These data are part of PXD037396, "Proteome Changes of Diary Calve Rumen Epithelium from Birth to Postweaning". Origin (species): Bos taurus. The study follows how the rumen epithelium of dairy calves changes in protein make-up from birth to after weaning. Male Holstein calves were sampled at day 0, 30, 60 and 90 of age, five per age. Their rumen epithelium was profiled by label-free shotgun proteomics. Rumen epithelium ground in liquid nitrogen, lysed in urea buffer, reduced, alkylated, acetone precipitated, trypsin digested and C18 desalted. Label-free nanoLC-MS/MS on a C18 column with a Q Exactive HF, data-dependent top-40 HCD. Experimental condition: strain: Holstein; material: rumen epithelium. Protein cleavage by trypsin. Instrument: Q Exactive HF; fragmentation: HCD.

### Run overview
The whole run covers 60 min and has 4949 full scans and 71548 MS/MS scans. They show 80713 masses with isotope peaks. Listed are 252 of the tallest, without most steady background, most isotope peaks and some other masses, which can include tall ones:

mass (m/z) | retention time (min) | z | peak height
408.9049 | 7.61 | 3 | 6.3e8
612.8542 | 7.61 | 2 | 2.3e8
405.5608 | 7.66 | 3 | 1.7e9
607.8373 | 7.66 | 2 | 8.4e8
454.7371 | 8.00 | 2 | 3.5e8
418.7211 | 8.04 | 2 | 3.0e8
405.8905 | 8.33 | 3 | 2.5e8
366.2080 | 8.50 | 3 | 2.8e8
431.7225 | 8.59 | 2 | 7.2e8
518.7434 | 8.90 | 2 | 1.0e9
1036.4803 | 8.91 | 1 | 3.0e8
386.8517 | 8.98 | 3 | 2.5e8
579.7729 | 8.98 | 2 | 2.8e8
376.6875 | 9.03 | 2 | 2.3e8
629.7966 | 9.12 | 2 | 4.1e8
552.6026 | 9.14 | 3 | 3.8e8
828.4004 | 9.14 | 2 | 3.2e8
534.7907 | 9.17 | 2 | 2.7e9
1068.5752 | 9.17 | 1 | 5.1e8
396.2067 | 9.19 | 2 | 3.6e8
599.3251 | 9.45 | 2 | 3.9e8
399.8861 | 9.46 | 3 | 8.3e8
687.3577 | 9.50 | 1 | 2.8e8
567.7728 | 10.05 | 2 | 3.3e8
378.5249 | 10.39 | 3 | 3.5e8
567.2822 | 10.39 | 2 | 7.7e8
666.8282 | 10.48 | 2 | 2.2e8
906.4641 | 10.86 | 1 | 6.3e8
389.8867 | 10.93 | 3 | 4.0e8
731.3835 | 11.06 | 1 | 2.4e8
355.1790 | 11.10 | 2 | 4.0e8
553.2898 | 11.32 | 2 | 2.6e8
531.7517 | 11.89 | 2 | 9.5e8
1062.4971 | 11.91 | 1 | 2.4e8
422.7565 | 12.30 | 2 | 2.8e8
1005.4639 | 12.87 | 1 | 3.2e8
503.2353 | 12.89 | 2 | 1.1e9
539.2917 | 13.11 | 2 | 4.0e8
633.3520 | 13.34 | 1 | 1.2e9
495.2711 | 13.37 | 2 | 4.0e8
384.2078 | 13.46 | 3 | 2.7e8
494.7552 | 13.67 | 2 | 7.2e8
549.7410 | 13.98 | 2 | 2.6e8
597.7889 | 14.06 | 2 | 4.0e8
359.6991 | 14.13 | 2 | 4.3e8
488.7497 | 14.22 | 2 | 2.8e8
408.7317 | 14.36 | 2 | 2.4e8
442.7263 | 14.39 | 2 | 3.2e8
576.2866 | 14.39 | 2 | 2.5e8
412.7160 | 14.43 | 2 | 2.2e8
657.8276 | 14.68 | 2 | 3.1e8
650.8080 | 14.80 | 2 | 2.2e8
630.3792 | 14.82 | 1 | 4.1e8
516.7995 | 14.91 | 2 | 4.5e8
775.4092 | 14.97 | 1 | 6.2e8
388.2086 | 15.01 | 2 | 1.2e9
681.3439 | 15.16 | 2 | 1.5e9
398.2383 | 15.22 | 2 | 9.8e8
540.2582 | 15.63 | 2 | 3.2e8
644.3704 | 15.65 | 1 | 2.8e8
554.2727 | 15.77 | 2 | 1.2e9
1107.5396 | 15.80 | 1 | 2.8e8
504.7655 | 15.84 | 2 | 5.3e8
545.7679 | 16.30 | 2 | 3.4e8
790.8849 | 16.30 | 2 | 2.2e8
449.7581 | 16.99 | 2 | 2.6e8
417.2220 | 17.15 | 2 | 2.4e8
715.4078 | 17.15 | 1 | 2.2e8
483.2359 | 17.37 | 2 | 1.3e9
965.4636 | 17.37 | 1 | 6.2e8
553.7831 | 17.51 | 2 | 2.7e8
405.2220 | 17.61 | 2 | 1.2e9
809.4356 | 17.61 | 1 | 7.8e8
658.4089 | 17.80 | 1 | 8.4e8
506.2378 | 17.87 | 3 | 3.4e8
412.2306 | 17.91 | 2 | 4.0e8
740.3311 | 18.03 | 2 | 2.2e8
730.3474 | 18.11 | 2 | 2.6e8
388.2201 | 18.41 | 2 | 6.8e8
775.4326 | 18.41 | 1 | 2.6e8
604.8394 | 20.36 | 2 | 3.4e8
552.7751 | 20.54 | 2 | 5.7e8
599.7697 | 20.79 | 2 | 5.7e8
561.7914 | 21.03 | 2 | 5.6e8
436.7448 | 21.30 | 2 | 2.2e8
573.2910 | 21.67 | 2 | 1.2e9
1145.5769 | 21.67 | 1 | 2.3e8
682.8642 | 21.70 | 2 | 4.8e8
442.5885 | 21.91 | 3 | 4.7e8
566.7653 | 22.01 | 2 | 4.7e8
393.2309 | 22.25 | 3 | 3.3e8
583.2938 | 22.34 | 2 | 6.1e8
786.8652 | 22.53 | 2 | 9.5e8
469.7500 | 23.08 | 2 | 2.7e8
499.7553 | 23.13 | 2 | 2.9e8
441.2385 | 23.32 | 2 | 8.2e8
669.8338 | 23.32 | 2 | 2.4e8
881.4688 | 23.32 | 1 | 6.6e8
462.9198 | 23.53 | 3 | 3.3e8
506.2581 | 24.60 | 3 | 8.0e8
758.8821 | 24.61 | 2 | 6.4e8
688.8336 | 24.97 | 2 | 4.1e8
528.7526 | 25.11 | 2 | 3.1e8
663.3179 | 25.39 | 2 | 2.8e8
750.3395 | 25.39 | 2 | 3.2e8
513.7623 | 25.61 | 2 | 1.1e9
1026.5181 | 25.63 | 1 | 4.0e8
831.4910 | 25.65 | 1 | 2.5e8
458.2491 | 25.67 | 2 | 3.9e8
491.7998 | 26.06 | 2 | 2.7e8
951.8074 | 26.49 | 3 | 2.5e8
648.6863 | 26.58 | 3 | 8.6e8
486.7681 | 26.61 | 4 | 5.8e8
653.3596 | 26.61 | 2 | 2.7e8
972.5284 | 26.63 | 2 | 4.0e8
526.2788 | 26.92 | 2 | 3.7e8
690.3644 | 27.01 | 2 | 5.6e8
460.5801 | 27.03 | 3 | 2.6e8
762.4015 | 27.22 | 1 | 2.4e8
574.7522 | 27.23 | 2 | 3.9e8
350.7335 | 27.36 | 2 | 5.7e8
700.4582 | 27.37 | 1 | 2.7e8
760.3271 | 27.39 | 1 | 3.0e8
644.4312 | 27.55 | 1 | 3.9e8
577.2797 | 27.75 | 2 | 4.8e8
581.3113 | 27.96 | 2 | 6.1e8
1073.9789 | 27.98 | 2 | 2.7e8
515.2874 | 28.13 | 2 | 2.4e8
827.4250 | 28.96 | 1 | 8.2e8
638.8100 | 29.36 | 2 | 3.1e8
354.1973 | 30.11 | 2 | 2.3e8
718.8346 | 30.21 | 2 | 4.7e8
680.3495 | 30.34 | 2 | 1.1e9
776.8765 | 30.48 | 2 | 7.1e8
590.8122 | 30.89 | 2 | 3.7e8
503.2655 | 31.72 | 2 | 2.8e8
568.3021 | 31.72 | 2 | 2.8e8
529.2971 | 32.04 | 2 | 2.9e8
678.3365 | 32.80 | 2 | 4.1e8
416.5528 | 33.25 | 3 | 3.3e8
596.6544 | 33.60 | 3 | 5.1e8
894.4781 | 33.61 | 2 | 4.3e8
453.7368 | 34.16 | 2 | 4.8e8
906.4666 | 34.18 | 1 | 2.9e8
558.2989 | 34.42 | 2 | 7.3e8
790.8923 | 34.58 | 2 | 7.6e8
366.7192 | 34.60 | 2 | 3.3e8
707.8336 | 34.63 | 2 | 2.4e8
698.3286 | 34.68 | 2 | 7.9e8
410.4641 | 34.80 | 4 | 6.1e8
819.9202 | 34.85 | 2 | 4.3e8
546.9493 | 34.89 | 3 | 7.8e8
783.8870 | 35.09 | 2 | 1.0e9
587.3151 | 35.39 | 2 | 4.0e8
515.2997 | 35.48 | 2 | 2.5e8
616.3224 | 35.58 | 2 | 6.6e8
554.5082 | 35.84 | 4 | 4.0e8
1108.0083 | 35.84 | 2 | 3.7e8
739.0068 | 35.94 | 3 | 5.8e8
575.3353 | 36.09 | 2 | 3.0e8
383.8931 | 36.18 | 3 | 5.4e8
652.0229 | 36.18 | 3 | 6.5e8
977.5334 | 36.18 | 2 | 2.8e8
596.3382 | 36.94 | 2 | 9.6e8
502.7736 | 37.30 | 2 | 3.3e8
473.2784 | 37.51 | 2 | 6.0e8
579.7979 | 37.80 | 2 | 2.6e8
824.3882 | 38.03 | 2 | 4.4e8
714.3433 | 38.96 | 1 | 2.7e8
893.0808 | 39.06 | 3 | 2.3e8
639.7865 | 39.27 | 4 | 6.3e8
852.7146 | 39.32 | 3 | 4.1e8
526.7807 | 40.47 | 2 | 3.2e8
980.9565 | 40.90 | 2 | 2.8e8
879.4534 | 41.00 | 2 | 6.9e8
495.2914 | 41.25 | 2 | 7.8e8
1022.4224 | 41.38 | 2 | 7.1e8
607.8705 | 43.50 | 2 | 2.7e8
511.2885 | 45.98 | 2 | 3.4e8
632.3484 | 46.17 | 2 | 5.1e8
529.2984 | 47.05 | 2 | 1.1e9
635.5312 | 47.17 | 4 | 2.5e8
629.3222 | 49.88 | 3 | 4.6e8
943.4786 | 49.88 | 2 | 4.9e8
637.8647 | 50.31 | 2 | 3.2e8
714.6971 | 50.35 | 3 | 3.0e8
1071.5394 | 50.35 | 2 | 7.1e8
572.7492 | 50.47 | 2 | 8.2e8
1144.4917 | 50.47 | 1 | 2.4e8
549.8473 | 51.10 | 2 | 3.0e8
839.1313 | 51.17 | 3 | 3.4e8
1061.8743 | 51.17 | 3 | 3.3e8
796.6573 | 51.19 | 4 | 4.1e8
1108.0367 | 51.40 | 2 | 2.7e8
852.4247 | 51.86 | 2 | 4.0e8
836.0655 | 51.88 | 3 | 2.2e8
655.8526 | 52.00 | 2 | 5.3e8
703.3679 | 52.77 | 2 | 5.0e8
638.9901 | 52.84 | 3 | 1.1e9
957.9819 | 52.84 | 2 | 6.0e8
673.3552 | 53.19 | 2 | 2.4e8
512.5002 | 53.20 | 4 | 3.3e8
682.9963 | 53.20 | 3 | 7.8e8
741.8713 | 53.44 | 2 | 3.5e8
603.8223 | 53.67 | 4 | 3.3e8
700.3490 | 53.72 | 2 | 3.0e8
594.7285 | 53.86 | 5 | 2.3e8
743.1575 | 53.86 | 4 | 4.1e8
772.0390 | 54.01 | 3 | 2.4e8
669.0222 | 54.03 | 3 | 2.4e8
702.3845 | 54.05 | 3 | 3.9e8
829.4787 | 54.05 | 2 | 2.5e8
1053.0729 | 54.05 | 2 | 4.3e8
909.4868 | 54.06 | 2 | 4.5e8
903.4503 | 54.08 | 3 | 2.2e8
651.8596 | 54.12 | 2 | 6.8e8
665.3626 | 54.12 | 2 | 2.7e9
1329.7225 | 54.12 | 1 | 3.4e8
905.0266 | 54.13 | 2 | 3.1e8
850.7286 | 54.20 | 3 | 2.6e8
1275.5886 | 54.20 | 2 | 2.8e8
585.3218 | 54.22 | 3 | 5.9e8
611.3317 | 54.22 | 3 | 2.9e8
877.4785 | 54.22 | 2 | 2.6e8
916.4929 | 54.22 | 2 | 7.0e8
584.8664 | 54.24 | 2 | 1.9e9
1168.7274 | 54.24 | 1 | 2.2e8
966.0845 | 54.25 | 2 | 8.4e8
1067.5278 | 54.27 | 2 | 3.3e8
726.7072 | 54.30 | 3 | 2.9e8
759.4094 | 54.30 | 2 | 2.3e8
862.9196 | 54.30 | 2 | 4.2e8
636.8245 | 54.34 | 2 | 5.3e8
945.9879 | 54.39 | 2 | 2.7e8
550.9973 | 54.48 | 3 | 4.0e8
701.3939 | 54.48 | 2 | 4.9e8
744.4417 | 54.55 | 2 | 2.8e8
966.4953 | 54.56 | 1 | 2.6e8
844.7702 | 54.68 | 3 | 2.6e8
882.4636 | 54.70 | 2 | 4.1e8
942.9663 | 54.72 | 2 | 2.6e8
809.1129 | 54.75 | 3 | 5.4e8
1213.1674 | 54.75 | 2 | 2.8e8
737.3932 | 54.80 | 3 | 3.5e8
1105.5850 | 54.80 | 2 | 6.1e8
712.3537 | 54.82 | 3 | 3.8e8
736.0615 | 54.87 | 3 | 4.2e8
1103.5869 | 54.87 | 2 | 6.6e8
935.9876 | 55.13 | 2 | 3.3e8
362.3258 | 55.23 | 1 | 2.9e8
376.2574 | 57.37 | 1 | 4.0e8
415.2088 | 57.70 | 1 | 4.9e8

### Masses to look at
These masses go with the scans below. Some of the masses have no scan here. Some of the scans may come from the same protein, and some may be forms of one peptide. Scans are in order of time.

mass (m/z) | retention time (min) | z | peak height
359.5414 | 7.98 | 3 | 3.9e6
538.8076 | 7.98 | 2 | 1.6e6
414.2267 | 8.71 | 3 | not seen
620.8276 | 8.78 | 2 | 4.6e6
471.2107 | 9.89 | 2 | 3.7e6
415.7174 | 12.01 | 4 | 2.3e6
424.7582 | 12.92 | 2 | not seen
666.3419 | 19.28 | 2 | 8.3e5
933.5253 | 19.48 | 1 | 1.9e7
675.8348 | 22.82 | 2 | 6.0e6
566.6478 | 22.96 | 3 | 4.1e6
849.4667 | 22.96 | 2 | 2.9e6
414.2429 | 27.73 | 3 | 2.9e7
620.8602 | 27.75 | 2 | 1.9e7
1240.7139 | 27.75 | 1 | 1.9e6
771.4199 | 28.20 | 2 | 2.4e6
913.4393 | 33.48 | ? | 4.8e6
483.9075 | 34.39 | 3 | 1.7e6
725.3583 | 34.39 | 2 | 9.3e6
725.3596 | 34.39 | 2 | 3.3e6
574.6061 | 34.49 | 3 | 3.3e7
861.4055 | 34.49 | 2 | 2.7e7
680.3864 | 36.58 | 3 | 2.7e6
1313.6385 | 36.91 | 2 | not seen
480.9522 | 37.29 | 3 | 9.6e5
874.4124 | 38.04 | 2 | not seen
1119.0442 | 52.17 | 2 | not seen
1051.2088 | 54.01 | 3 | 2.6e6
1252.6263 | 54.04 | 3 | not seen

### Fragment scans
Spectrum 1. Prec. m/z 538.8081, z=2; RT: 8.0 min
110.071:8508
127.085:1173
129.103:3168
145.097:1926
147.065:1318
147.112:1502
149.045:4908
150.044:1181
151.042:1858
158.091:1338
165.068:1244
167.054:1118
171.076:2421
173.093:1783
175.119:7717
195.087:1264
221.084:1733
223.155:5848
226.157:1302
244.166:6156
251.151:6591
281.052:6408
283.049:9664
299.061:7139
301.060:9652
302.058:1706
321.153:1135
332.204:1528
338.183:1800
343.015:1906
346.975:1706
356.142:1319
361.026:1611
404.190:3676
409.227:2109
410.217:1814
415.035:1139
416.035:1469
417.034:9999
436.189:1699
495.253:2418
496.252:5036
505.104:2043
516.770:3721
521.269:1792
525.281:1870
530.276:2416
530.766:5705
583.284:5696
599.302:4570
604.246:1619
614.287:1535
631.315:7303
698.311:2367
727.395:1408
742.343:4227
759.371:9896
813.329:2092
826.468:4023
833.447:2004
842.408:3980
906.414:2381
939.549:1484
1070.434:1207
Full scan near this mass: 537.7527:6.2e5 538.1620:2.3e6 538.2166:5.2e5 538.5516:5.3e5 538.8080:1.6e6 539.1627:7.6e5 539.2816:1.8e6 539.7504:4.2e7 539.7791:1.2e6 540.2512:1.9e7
Assignment: HLVKPEEPK
Conf.: secure, 99%
Matched peaks: 110.07 (immonium H); 251.15 (b2); 244.17 (y2); 223.16 (a2); 599.30 (y5); 826.47 (y7); 129.10 (y1-18); 833.45 (b7); 332.20 (b3-18); 147.11 (y1); 939.55 (y8); 727.40 (y6); 356.14 (PEE internal); 226.16 (y2-18)

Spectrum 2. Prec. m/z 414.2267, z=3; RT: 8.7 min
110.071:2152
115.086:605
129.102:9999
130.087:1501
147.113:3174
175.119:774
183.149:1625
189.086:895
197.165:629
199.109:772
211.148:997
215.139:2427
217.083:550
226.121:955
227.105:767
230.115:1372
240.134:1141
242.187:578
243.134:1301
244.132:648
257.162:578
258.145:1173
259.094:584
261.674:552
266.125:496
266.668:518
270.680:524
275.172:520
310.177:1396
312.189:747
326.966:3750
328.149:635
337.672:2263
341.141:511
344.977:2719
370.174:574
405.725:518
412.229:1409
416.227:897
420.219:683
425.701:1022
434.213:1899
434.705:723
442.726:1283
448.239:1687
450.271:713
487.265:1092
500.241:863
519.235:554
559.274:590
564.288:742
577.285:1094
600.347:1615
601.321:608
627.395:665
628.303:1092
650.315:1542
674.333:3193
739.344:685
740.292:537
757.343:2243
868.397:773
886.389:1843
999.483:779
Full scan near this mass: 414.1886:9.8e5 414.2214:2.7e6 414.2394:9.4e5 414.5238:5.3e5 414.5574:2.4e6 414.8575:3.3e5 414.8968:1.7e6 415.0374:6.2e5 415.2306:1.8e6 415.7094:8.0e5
Assignment: LKLEETDHQK
Conf.: probable, 90%
Matched peaks: 129.10 (y1-18); 147.11 (y1); 757.34 (y6); 110.07 (immonium H); 886.39 (y7); 130.09 (y1-17); 412.23 (y3); 258.15 (y2-17); 628.30 (y5); 500.24 (y8(2+)); 999.48 (y8); 564.29 (y9(2+)); 739.34 (y6-18); 242.19 (b2); 257.16 (y2-18); 370.17 (y6-18(2+)); 275.17 (y2)

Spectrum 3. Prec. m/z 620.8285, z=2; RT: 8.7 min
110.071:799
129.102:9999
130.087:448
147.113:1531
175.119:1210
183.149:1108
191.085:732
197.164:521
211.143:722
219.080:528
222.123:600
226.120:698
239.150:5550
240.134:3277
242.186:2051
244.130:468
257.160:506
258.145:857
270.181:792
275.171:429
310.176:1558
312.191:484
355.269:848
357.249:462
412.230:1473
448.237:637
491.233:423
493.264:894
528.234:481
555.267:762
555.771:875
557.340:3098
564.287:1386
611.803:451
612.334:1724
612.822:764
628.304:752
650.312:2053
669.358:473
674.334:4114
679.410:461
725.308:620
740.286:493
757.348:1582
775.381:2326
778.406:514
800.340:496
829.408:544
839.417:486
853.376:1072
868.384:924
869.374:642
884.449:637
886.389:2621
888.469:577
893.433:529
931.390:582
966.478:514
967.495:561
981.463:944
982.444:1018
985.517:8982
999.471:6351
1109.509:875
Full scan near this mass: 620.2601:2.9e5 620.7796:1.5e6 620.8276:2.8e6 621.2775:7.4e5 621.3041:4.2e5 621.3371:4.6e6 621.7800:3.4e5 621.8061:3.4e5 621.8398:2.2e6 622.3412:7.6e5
The same neutral mass as scan 2, at another charge and at about the same time. Recurring here: scan 2's y1, y2, y3, y5, y6, y7, y8 and y9(2+).
Assignment: LKLEETDHQK
Conf.: secure, 99%
Matched peaks: 129.10 (y1-18); 999.47 (y8); 886.39 (y7); 242.19 (b2); 757.35 (y6); 147.11 (y1); 412.23 (y3); 564.29 (y9(2+)); 982.44 (y8-17); 981.46 (y8-18); 868.38 (y7-18); 555.77 (y9-17(2+)); 258.15 (y2-17); 355.27 (b3); 110.07 (immonium H); 628.30 (y5); 966.48 (b8); 257.16 (y2-18); 130.09 (y1-17); 275.17 (y2); 491.23 (y8-18(2+))
Probable co-eluting peptide: MSEDKPQDYK (2+), giving 219.08 (b2); 310.18 (y2); 650.31 (y5); 778.41 (y6); 893.43 (y7); 1109.51 (y9)

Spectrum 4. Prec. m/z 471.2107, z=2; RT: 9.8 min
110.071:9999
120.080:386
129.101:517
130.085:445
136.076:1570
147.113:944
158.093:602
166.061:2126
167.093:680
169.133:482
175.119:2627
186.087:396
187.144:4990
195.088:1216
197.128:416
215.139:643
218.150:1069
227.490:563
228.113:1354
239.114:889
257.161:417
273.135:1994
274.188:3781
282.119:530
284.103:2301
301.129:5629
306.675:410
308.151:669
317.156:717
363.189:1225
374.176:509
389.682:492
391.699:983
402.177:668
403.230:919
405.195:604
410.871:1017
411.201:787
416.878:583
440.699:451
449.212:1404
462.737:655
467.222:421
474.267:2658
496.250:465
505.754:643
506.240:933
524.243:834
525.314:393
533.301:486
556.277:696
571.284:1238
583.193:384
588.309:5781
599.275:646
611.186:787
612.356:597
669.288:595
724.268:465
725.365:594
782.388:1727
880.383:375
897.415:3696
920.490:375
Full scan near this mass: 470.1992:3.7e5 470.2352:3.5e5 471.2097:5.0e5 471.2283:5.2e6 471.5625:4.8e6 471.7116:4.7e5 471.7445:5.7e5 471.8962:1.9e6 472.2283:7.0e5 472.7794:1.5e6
Assignment: C(+39.99)GESGHLAK
Conf.: uncertain, 45%
Also possible: another sequence or form [uncertain, 55%]
Matched peaks: 110.07 (immonium H); 218.15 (y2); 147.11 (y1); 611.19 (b6); 612.36 (y6); 129.10 (y1-18); 724.27 (b7); 130.09 (y1-17); 306.68 (y6(2+)); 525.31 (y5); 583.19 (a6)

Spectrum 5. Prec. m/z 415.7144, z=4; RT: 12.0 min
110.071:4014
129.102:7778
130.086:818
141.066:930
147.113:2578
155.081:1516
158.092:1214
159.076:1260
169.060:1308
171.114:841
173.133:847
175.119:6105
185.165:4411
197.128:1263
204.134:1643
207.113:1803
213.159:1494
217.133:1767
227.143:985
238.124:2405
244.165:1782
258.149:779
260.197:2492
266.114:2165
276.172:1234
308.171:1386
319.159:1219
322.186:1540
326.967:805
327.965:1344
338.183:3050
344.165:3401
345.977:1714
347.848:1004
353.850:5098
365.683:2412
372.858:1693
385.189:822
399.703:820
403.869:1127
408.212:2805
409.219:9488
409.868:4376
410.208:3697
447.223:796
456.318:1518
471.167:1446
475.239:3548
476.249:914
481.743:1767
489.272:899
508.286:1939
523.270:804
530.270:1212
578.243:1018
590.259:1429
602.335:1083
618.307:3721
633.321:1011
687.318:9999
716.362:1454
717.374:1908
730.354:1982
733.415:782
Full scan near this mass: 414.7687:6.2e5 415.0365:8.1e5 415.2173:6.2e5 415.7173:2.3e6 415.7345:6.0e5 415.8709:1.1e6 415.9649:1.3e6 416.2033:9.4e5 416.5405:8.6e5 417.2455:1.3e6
Assignment: VAHSEKPGSTSAVSFR
Conf.: secure, 99%
Matched peaks: 409.22 (y3); 175.12 (y1); 110.07 (immonium H); 508.29 (y4); 322.19 (y2); 308.17 (b3); 158.09 (y1-17); 633.32 (y12(2+)); 171.11 (b2); 447.22 (b9(2+))

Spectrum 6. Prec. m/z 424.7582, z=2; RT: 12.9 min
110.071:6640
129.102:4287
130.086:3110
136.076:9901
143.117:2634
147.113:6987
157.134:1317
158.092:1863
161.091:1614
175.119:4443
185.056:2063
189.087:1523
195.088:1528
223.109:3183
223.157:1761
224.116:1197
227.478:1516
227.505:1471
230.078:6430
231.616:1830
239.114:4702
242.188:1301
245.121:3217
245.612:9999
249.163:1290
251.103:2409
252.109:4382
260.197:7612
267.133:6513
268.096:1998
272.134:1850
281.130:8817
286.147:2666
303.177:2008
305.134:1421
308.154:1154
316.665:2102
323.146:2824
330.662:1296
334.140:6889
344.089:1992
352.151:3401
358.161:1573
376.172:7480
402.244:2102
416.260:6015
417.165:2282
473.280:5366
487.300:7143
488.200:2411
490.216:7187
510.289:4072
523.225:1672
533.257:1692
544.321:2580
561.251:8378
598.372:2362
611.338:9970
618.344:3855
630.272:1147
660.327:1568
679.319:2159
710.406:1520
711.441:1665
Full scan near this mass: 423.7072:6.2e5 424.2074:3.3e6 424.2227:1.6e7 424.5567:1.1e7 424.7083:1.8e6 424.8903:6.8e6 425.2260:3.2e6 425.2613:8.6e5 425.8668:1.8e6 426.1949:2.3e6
Assignment: HLIKAQ(-17.03)R
Conf.: outside chance, 25%
Also possible: another sequence or form [favoured, 75%]
Matched peaks: 110.07 (immonium H); 175.12 (y1); 286.15 (y2); 598.37 (y5); 158.09 (y1-17); 223.16 (a2); 711.44 (y6)

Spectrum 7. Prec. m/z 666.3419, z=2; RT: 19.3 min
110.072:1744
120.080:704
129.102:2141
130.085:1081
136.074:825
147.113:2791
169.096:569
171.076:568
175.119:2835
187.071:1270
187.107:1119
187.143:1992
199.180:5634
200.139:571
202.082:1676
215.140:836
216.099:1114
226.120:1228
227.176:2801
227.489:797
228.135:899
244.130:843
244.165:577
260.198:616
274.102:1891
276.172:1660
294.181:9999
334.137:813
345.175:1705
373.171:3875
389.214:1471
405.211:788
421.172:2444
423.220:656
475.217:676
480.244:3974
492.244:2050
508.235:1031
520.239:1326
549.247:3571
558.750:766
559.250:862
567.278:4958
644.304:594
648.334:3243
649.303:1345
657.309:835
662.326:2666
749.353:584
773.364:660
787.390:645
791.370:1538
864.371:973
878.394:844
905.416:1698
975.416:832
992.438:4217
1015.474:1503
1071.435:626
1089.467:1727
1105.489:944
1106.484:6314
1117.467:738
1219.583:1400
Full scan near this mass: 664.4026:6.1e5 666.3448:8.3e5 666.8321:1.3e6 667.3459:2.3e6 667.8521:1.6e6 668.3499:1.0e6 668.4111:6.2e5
Assignment: no reliable match

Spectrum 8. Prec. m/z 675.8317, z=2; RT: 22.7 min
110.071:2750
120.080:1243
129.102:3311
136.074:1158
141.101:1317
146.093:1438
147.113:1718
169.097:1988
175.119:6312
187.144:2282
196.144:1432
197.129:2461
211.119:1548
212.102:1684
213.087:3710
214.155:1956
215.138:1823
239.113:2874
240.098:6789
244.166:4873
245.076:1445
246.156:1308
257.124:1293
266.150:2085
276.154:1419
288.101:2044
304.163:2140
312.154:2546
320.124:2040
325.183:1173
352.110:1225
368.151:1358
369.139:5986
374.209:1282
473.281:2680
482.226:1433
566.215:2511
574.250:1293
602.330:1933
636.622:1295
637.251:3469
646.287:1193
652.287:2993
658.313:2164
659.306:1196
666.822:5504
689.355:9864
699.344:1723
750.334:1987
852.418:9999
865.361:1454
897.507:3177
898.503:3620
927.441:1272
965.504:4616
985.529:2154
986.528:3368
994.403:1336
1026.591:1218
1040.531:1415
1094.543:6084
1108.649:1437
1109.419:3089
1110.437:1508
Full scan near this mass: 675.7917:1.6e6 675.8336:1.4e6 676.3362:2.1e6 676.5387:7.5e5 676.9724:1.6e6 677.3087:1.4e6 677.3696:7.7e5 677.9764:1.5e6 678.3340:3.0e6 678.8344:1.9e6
Assignment: QQELYSEVQAR
Conf.: secure, 99%
Matched peaks: 852.42 (y7); 689.36 (y6); 240.10 (b2-17); 175.12 (y1); 1094.54 (y9); 369.14 (b3-17); 666.82 (parent-18(2+)); 965.50 (y8); 239.11 (b2-18); 473.28 (y4); 602.33 (y5); 482.23 (b4-17); 368.15 (b3-18); 246.16 (y2); 257.12 (b2); 374.21 (y3); 136.07 (immonium Y)

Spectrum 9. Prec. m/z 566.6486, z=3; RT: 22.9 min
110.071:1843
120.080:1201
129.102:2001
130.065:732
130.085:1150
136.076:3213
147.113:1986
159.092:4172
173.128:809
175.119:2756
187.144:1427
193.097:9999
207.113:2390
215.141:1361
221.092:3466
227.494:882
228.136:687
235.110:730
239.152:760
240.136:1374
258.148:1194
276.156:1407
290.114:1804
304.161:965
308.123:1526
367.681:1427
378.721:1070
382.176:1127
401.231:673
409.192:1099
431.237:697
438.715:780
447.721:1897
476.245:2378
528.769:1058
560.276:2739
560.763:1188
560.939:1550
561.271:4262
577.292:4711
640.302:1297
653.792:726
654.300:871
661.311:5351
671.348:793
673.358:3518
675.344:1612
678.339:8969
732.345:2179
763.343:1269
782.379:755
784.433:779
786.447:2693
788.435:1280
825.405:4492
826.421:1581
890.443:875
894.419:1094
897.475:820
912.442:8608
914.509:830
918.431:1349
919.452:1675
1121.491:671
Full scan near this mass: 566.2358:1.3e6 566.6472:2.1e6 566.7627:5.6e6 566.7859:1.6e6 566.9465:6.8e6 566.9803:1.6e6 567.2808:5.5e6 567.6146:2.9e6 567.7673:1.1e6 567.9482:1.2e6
Assignment: RKQEELQLLEQQR
Conf.: probable, 90%
Matched peaks: 673.36 (y5); 175.12 (y1); 560.28 (y4); 786.45 (y6); 914.51 (y7); 897.48 (y7-17); 671.35 (b5); 784.43 (b6); 431.24 (y3)
Probable co-eluting peptide: GYSFTTTAER (2+), giving 221.09 (b2); 304.16 (y2); 308.12 (b3); 476.25 (y4); 577.29 (y5); 678.34 (y6); 825.41 (y7); 912.44 (y8)

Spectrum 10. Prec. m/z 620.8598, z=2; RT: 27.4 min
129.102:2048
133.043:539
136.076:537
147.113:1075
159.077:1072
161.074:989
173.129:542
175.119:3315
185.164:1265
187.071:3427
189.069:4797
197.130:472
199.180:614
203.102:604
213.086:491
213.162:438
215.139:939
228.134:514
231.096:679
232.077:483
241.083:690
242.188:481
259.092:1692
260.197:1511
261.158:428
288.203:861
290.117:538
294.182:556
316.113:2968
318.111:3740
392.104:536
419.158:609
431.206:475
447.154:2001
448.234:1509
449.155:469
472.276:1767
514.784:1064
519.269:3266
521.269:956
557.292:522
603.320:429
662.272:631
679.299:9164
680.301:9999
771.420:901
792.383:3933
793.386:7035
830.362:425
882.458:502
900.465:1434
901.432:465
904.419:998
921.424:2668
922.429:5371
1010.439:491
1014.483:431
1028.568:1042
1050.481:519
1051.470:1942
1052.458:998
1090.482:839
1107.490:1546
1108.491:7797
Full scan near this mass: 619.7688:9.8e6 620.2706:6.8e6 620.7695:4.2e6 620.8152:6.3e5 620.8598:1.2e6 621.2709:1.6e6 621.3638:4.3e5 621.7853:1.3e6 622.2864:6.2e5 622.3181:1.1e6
Assignment: VLKEDALPDLK
Conf.: probable, 90%
Matched peaks: 129.10 (y1-18); 472.28 (y4); 260.20 (y2); 900.47 (y8); 185.16 (a2); 147.11 (y1); 514.78 (y9(2+)); 1028.57 (y9); 771.42 (y7); 882.46 (y8-18); 242.19 (y2-18); 213.16 (b2)
Probable co-eluting peptide: MGEEIC(+57.02)AC(+57.02)IR (2+), giving 175.12 (y1); 189.07 (b2); 288.20 (y2); 318.11 (b3); 447.15 (b4); 448.23 (y3); 519.27 (y4); 679.30 (y5); 792.38 (y6); 921.42 (y7); 1107.49 (y9)

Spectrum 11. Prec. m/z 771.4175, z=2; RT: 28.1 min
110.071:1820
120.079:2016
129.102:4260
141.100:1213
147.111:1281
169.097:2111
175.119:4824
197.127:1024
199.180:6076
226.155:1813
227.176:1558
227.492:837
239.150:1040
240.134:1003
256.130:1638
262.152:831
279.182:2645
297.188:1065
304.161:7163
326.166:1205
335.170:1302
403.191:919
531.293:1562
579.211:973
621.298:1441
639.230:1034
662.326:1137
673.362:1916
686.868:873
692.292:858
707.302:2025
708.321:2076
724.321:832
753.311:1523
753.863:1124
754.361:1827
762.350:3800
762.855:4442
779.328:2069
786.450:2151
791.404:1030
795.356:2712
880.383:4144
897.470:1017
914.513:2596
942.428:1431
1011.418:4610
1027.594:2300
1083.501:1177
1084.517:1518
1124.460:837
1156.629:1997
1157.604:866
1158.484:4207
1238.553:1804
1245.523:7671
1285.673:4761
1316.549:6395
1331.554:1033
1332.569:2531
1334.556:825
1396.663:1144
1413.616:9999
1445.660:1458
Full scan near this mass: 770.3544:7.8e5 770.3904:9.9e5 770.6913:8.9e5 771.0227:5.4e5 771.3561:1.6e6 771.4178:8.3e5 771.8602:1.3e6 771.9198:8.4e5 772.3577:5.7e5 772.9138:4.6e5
Against scan 9, the neutral mass is about 156.10 Da lighter. The peaks in common include scan 9's y1, y5, y6 and y7.
Assignment: KQEELQLLEQQR
Conf.: secure, 99%
Matched peaks: 175.12 (y1); 1285.67 (y10); 914.51 (y7); 1027.59 (y8); 786.45 (y6); 1156.63 (y9); 673.36 (y5); 239.15 (b2-18); 897.47 (y7-17); 240.13 (b2-17)
Probable co-eluting peptide: KPASFMTSIC(+57.02)DER (2+), giving 226.16 (b2); 304.16 (y2); 531.29 (b5); 880.38 (y7); 1011.42 (y8); 1158.48 (y9); 1238.55 (b11); 1245.52 (y10); 1413.62 (y12)

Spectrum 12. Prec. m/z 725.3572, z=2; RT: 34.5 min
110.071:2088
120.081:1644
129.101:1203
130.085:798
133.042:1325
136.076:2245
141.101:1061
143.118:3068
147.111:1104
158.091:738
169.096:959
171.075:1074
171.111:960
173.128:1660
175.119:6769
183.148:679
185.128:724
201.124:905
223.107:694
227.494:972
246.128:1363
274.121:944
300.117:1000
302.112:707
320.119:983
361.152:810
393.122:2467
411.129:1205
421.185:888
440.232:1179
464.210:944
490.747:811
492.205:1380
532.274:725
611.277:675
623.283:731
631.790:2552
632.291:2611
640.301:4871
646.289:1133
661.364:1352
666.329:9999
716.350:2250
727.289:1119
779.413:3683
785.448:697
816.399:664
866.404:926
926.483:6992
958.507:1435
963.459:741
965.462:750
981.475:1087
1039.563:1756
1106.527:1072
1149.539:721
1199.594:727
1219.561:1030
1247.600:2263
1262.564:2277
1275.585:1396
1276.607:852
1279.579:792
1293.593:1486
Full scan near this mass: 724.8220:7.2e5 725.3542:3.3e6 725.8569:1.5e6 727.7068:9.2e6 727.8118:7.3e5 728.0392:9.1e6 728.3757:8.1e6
Assignment: YSC(+57.02)IFLPEHAGR
Conf.: probable, 90%
Matched peaks: 666.33 (y6); 926.48 (y8); 175.12 (y1); 779.41 (y7); 393.12 (b3-18); 716.35 (parent-18(2+)); 136.08 (immonium Y); 110.07 (immonium H); 1039.56 (y9); 120.08 (immonium F); 1275.59 (b11); 246.13 (C(+57.02)I-28 internal); 133.04 (immonium C(cam)); 411.13 (b3); 440.23 (y4); 274.12 (C(+57.02)I internal); 361.15 (SC(+57.02)I internal); 158.09 (y1-17); 1199.59 (y10); 223.11 (a2)

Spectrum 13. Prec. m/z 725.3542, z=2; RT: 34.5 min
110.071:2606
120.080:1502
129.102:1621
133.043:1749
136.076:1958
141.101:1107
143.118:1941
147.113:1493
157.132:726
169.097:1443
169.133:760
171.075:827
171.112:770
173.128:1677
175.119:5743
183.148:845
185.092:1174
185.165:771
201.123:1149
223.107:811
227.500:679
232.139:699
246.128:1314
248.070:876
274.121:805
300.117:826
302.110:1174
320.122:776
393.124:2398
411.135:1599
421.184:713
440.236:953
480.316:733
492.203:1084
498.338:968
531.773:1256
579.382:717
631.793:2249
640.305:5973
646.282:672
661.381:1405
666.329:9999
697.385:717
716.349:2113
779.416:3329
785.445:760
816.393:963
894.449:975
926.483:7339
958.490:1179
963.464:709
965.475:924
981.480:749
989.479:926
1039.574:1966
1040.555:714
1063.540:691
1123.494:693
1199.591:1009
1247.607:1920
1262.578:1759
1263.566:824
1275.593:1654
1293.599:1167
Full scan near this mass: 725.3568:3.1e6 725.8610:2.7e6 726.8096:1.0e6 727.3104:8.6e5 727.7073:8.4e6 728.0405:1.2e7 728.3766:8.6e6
Same precursor as scan 12 and at about the same time. The peaks in common include scan 12's b11, y1, y4, y6, y7, y8, y9 and y10.
Assignment: YSC(+57.02)IFLPEHAGR
Conf.: secure, 99%
Matched peaks: 666.33 (y6); 926.48 (y8); 175.12 (y1); 779.42 (y7); 110.07 (immonium H); 393.12 (b3-18); 716.35 (parent-18(2+)); 1039.57 (y9); 136.08 (immonium Y); 133.04 (immonium C(cam)); 1275.59 (b11); 411.14 (b3); 120.08 (immonium F); 246.13 (C(+57.02)I-28 internal); 1199.59 (y10); 440.24 (y4); 248.07 (SC(+57.02) internal); 223.11 (a2); 274.12 (C(+57.02)I internal); 232.14 (y2)

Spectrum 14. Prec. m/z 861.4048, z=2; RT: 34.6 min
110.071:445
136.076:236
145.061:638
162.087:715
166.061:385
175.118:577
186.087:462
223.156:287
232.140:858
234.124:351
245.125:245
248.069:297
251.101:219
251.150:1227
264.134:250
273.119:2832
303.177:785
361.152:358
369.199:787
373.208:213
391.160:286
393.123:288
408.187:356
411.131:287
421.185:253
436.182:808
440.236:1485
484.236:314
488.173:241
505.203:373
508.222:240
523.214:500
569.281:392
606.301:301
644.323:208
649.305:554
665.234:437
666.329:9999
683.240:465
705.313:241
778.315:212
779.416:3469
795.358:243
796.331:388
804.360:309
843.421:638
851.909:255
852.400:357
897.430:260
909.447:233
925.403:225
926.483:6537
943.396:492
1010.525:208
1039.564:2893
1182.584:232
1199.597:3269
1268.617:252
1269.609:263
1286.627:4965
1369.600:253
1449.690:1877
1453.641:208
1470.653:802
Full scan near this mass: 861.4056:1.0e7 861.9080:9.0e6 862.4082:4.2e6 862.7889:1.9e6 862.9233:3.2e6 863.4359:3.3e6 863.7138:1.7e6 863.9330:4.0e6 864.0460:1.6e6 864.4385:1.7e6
Relative to scan 12, this peptide measures about 272.10 Da heavier. The peaks in common include scan 12's y1, y4, y6, y7, y8, y9 and y10. Shifted by that mass: scan 12's b3 to 683.24 (b6 here).
Assignment: SGQYSC(+57.02)IFLPEHAGR
Conf.: secure, 99%
Matched peaks: 666.33 (y6); 926.48 (y8); 1286.63 (y11); 779.42 (y7); 1199.60 (y10); 1039.56 (y9); 273.12 (b3); 1449.69 (y12); 440.24 (y4); 232.14 (y2); 436.18 (b4); 303.18 (y3); 145.06 (b2); 175.12 (y1); 649.31 (y6-17); 523.21 (b5); 943.40 (b8); 683.24 (b6); 186.09 (GQ internal); 110.07 (immonium H); 665.23 (b6-18); 569.28 (y5); 796.33 (b7); 505.20 (b5-18); 361.15 (SC(+57.02)I internal); 852.40 (parent-18(2+)); 408.19 (a4); 248.07 (SC(+57.02) internal); 393.12 (YSC(+57.02)-18 internal); 411.13 (YSC(+57.02) internal); 1269.61 (y11-17); 1268.62 (y11-18); 245.13 (a3); 508.22 (SC(+57.02)IF internal); 136.08 (immonium Y); 251.10 (YS internal); 778.32 (b7-18)

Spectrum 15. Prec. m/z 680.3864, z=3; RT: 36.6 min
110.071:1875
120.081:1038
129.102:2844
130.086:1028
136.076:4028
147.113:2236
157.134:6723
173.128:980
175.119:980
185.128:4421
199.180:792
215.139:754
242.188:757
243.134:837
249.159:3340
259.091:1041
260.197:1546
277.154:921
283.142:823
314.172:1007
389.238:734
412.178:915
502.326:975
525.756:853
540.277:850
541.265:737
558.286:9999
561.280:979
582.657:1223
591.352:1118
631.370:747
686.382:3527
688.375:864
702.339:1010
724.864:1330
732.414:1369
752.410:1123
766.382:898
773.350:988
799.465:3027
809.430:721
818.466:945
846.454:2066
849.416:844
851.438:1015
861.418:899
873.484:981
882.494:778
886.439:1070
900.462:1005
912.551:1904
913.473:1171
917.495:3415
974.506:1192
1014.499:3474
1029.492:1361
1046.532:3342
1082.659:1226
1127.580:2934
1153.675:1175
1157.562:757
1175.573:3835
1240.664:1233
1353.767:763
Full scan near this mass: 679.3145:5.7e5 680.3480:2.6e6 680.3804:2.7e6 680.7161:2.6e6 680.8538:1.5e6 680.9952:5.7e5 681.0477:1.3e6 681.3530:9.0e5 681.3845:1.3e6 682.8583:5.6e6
Assignment: YLQGHSSIAGLLLKPANEK
Conf.: probable, 90%
Matched peaks: 558.29 (y5); 136.08 (immonium Y); 686.38 (y6); 1014.50 (b10); 249.16 (a2); 799.47 (y7); 1127.58 (b11); 129.10 (y1-18); 147.11 (y1); 912.55 (y8); 110.07 (immonium H); 732.41 (b14-18(2+)); 1240.66 (b12); 1082.66 (y10); 886.44 (b8); 130.09 (y1-17); 773.35 (b7); 873.48 (b17-18(2+)); 277.15 (b2); 540.28 (y5-18); 283.14 (PAN internal); 882.49 (b17(2+)); 541.27 (y5-17)
Probable co-eluting peptide: ALEEANTELELK (2+), giving 185.13 (b2); 260.20 (y2); 314.17 (b3); 389.24 (y3); 502.33 (y4); 846.45 (y7); 917.50 (y8); 1046.53 (y9); 1175.57 (y10)

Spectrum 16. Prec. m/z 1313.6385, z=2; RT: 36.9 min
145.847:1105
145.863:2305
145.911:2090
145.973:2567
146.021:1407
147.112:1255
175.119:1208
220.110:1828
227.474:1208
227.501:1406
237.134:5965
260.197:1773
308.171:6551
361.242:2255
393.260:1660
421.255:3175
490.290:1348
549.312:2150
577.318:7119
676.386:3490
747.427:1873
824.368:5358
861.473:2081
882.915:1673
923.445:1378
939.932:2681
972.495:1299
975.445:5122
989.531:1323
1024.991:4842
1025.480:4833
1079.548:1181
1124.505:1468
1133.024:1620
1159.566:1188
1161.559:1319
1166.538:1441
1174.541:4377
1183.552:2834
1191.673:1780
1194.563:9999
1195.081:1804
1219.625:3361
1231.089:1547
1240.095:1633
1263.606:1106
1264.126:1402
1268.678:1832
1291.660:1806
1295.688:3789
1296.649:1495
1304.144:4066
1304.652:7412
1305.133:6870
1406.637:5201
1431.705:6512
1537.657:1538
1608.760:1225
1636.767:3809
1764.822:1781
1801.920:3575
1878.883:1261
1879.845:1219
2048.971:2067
Assignment: VHAIQC(+57.02)DVRDPDMVQNAVSETIK via the M+1 peak
Conf.: secure, 99%
Matched peaks: 1194.56 (b10); 1304.65 (parent-17(2+)); 577.32 (y5); 308.17 (b3); 1431.71 (y13); 237.13 (b2); 824.37 (b7); 1406.64 (b12); 975.45 (b17(2+)); 1024.99 (b18(2+)); 1174.54 (b21-18(2+)); 1304.14 (parent-18(2+)); 1636.77 (b14); 1801.92 (y16); 676.39 (y6); 1219.63 (y11); 421.26 (b4); 1183.55 (b21(2+)); 939.93 (b16(2+)); 361.24 (y3); 549.31 (b5); 861.47 (y8); 2048.97 (b18); 747.43 (y7); 1195.08 (y21(2+)); 1764.82 (b15); 260.20 (y2); 882.92 (b15(2+)); 393.26 (a4); 1240.10 (b22(2+)); 1133.02 (b20(2+)); 1231.09 (b22-18(2+)); 1124.51 (b20-17(2+)); 923.45 (b8); 490.29 (y4); 989.53 (y9); 972.50 (y9-17); 1878.88 (b16); 147.11 (y1); 1608.76 (a14); 1159.57 (y20(2+)); 1079.55 (b9); 1263.61 (y22(2+))

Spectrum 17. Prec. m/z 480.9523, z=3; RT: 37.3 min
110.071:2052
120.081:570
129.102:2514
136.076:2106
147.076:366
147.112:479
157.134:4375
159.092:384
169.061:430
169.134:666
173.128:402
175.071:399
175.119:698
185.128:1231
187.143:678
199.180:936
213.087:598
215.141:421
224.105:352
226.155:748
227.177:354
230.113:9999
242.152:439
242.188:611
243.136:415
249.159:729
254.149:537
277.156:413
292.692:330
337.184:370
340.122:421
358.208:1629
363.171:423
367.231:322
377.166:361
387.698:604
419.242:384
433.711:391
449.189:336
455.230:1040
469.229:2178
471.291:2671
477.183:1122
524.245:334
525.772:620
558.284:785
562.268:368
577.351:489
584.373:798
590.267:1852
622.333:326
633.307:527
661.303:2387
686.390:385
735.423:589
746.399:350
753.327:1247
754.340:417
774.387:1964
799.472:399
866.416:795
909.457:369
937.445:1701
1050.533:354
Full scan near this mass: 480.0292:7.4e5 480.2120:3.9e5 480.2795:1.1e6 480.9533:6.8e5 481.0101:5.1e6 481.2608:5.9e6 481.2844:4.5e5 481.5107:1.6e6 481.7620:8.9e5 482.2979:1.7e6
Relative to scan 15, this peptide measures about 598.30 Da lighter. Recurring here: scan 15's y1, y5, y6 and y7.
Assignment: SSIAGLLLKPANEK
Conf.: favoured, 75%
Also possible: another sequence or form [outside chance, 25%]
Matched peaks: 129.10 (y1-18); 558.28 (y5); 577.35 (y11(2+)); 147.11 (y1); 799.47 (y7); 175.07 (b2); 686.39 (y6); 147.08 (a2)

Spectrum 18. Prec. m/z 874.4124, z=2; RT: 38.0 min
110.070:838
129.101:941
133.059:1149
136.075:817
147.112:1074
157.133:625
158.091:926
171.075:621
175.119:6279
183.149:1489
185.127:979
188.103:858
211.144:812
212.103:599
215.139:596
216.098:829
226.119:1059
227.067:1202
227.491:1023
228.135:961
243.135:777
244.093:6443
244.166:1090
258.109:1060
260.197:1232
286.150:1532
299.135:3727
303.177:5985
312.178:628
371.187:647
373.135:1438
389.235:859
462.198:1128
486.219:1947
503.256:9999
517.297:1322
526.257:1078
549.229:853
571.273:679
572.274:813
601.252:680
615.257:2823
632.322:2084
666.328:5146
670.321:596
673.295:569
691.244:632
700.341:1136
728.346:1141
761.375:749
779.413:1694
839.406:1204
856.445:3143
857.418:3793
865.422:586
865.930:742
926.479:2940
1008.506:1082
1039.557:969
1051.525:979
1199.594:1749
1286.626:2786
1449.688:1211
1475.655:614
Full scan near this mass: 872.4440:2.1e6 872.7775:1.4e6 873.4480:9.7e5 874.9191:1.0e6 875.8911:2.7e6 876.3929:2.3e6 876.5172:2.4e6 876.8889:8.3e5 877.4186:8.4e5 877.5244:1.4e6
Relative to scan 14, the neutral mass is about 26.02 Da heavier. Recurring here: scan 14's y3, y6, y7, y8, y9, y10, y11 and y12. Shifted by that mass: that scan's b2 to 171.08, b3 to 299.14, b4 to 462.20, b5 to 549.23.
Assignment: (+26.02)-SGQYSC(+57.02)IFLPEHAGR
Conf.: probable, 90%
Matched peaks: 175.12 (y1); 303.18 (y3); 666.33 (y6); 299.14 (b3); 926.48 (y8); 1286.63 (y11); 1199.59 (y10); 779.41 (y7); 286.15 (y3-17); 1449.69 (y12); 462.20 (b4); 1039.56 (y9); 158.09 (y1-17); 549.23 (b5); 110.07 (immonium H); 136.08 (immonium Y); 691.24 (b6-18); 171.08 (b2)

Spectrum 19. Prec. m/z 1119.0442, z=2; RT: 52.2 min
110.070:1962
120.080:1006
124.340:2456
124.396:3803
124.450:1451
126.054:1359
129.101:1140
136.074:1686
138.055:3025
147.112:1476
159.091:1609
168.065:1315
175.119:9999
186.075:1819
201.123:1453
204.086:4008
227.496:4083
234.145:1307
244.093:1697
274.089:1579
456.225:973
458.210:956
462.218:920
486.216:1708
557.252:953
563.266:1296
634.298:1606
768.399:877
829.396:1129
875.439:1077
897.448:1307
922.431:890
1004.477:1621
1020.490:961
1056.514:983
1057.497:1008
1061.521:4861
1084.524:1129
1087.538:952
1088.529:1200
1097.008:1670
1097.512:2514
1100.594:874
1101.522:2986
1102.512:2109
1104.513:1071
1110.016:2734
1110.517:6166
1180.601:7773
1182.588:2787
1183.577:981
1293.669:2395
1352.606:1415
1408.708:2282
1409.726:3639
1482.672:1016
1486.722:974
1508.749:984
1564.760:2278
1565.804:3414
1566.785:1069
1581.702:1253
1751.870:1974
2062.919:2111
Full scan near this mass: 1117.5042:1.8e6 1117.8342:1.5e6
Assignment: unassigned

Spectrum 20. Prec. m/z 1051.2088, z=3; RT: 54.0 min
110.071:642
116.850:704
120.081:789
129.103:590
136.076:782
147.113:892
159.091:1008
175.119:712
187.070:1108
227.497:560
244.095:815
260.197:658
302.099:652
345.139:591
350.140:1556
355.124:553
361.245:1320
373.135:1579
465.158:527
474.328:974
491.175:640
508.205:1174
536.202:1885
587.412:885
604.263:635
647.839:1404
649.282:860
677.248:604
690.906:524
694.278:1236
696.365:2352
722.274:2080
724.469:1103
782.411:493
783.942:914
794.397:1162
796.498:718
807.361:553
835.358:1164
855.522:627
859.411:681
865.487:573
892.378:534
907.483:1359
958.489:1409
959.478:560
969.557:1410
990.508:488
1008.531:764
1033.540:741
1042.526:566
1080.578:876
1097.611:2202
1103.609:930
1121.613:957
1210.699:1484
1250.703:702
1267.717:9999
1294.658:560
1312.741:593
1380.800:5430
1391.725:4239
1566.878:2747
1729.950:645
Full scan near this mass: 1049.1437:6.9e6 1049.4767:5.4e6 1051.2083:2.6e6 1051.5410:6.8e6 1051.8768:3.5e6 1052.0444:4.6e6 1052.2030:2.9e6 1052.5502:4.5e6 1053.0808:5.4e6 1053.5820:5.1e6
Assignment: VLSGSGSEAAVPSVC(+57.02)FLVPPPNQEALEAVAR
Conf.: uncertain, 60%
Also possible: another sequence or form [uncertain, 40%]
Matched peaks: 1391.73 (y13); 696.37 (y13(2+)); 958.49 (b11); 647.84 (y12(2+)); 120.08 (immonium F); 175.12 (y1); 859.41 (b10); 1294.66 (y12)

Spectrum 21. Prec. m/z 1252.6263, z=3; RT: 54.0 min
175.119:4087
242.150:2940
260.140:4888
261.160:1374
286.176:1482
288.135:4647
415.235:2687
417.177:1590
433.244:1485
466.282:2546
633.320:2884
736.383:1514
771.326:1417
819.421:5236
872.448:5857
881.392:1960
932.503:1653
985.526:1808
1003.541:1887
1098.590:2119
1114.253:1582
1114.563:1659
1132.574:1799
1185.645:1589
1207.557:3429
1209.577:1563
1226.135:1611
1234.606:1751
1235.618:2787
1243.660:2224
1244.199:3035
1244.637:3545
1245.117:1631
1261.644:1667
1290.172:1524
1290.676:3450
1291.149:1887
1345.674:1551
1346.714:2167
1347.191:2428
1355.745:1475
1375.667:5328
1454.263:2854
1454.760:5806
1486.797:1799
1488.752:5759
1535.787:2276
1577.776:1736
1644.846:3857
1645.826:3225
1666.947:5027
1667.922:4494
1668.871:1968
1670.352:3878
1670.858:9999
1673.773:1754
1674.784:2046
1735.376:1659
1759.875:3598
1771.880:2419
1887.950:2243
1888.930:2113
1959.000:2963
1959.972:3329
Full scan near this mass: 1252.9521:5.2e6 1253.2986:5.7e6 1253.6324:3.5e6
Assignment: TWEPATYSQLQQQC(+57.02)RPDPLTGLSLLPLSEEAAR
Conf.: probable, 90%
Matched peaks: 1670.86 (y30(2+) 13C); 872.45 (y8); 1454.76 (y26(2+) 13C); 1666.95 (y16); 260.14 (a2); 288.14 (b2); 175.12 (y1); 1670.35 (y30(2+)); 1290.68 (y23(2+) 13C); 1454.26 (y26(2+)); 1535.79 (y27(2+)); 1346.71 (y24(2+)); 985.53 (y9); 1226.14 (y22(2+)); 417.18 (b3); 1185.65 (y11); 1290.17 (y23(2+)); 1355.75 (y13)

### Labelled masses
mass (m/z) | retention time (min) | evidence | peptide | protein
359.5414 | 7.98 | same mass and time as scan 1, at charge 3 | HLVKPEEPK | MRPL48
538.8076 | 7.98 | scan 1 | HLVKPEEPK | MRPL48
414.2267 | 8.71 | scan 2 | LKLEETDHQK | PLEC
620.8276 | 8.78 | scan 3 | LKLEETDHQK | PLEC
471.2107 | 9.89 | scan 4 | C(+39.99)GESGHLAK (only a guess) | CNBP, if the peptide is right
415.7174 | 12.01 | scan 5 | VAHSEKPGSTSAVSFR | VAPA
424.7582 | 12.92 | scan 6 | HLIKAQ(-17.03)R (only a guess) | PLEC, if the peptide is right
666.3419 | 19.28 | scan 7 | no label | -
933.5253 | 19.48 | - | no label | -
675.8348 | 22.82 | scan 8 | QQELYSEVQAR | PLEC
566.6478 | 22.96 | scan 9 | RKQEELQLLEQQR | PLEC
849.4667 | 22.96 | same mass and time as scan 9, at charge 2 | RKQEELQLLEQQR | PLEC
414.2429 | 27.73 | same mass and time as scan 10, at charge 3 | VLKEDALPDLK | BSG
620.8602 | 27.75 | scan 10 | VLKEDALPDLK | BSG
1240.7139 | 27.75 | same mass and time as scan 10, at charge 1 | VLKEDALPDLK | BSG
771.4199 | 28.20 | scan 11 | KQEELQLLEQQR | PLEC
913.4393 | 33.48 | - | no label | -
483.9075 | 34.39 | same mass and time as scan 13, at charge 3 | YSC(+57.02)IFLPEHAGR | BSG
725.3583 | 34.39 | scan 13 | YSC(+57.02)IFLPEHAGR | BSG
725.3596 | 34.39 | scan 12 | YSC(+57.02)IFLPEHAGR | BSG
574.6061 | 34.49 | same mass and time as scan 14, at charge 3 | SGQYSC(+57.02)IFLPEHAGR | BSG
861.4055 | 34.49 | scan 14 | SGQYSC(+57.02)IFLPEHAGR | BSG
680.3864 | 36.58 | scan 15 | YLQGHSSIAGLLLKPANEK | PLEC
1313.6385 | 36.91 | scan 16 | VHAIQC(+57.02)DVRDPDMVQNAVSETIK via the M+1 peak | DECR1
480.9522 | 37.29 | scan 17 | SSIAGLLLKPANEK (uncertain) | PLEC, if the peptide is right
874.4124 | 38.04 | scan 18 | (+26.02)-SGQYSC(+57.02)IFLPEHAGR | BSG
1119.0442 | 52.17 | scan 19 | no label | -
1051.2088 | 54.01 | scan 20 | VLSGSGSEAAVPSVC(+57.02)FLVPPPNQEALEAVAR (uncertain) | PLEC, if the peptide is right
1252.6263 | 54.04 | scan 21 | TWEPATYSQLQQQC(+57.02)RPDPLTGLSLLPLSEEAAR | PLEC

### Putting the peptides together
- Scans 2, 3, 8, 9, 11, 15 and 21: 6 peptides of Plectin (PLEC, A0A3Q1NIP5). These scans cover residues 2206-2215, 2581-2593, 2702-2720, 3197-3229 and 3232-3242 of its 4558 residues. Scans 6, 17 and 20 may belong here too.
- Scans 10, 12, 13, 14 and 18: 3 peptides of Basigin (BSG, F6RFP6). These scans cover residues 110-120 and 131-145 of its 320 residues.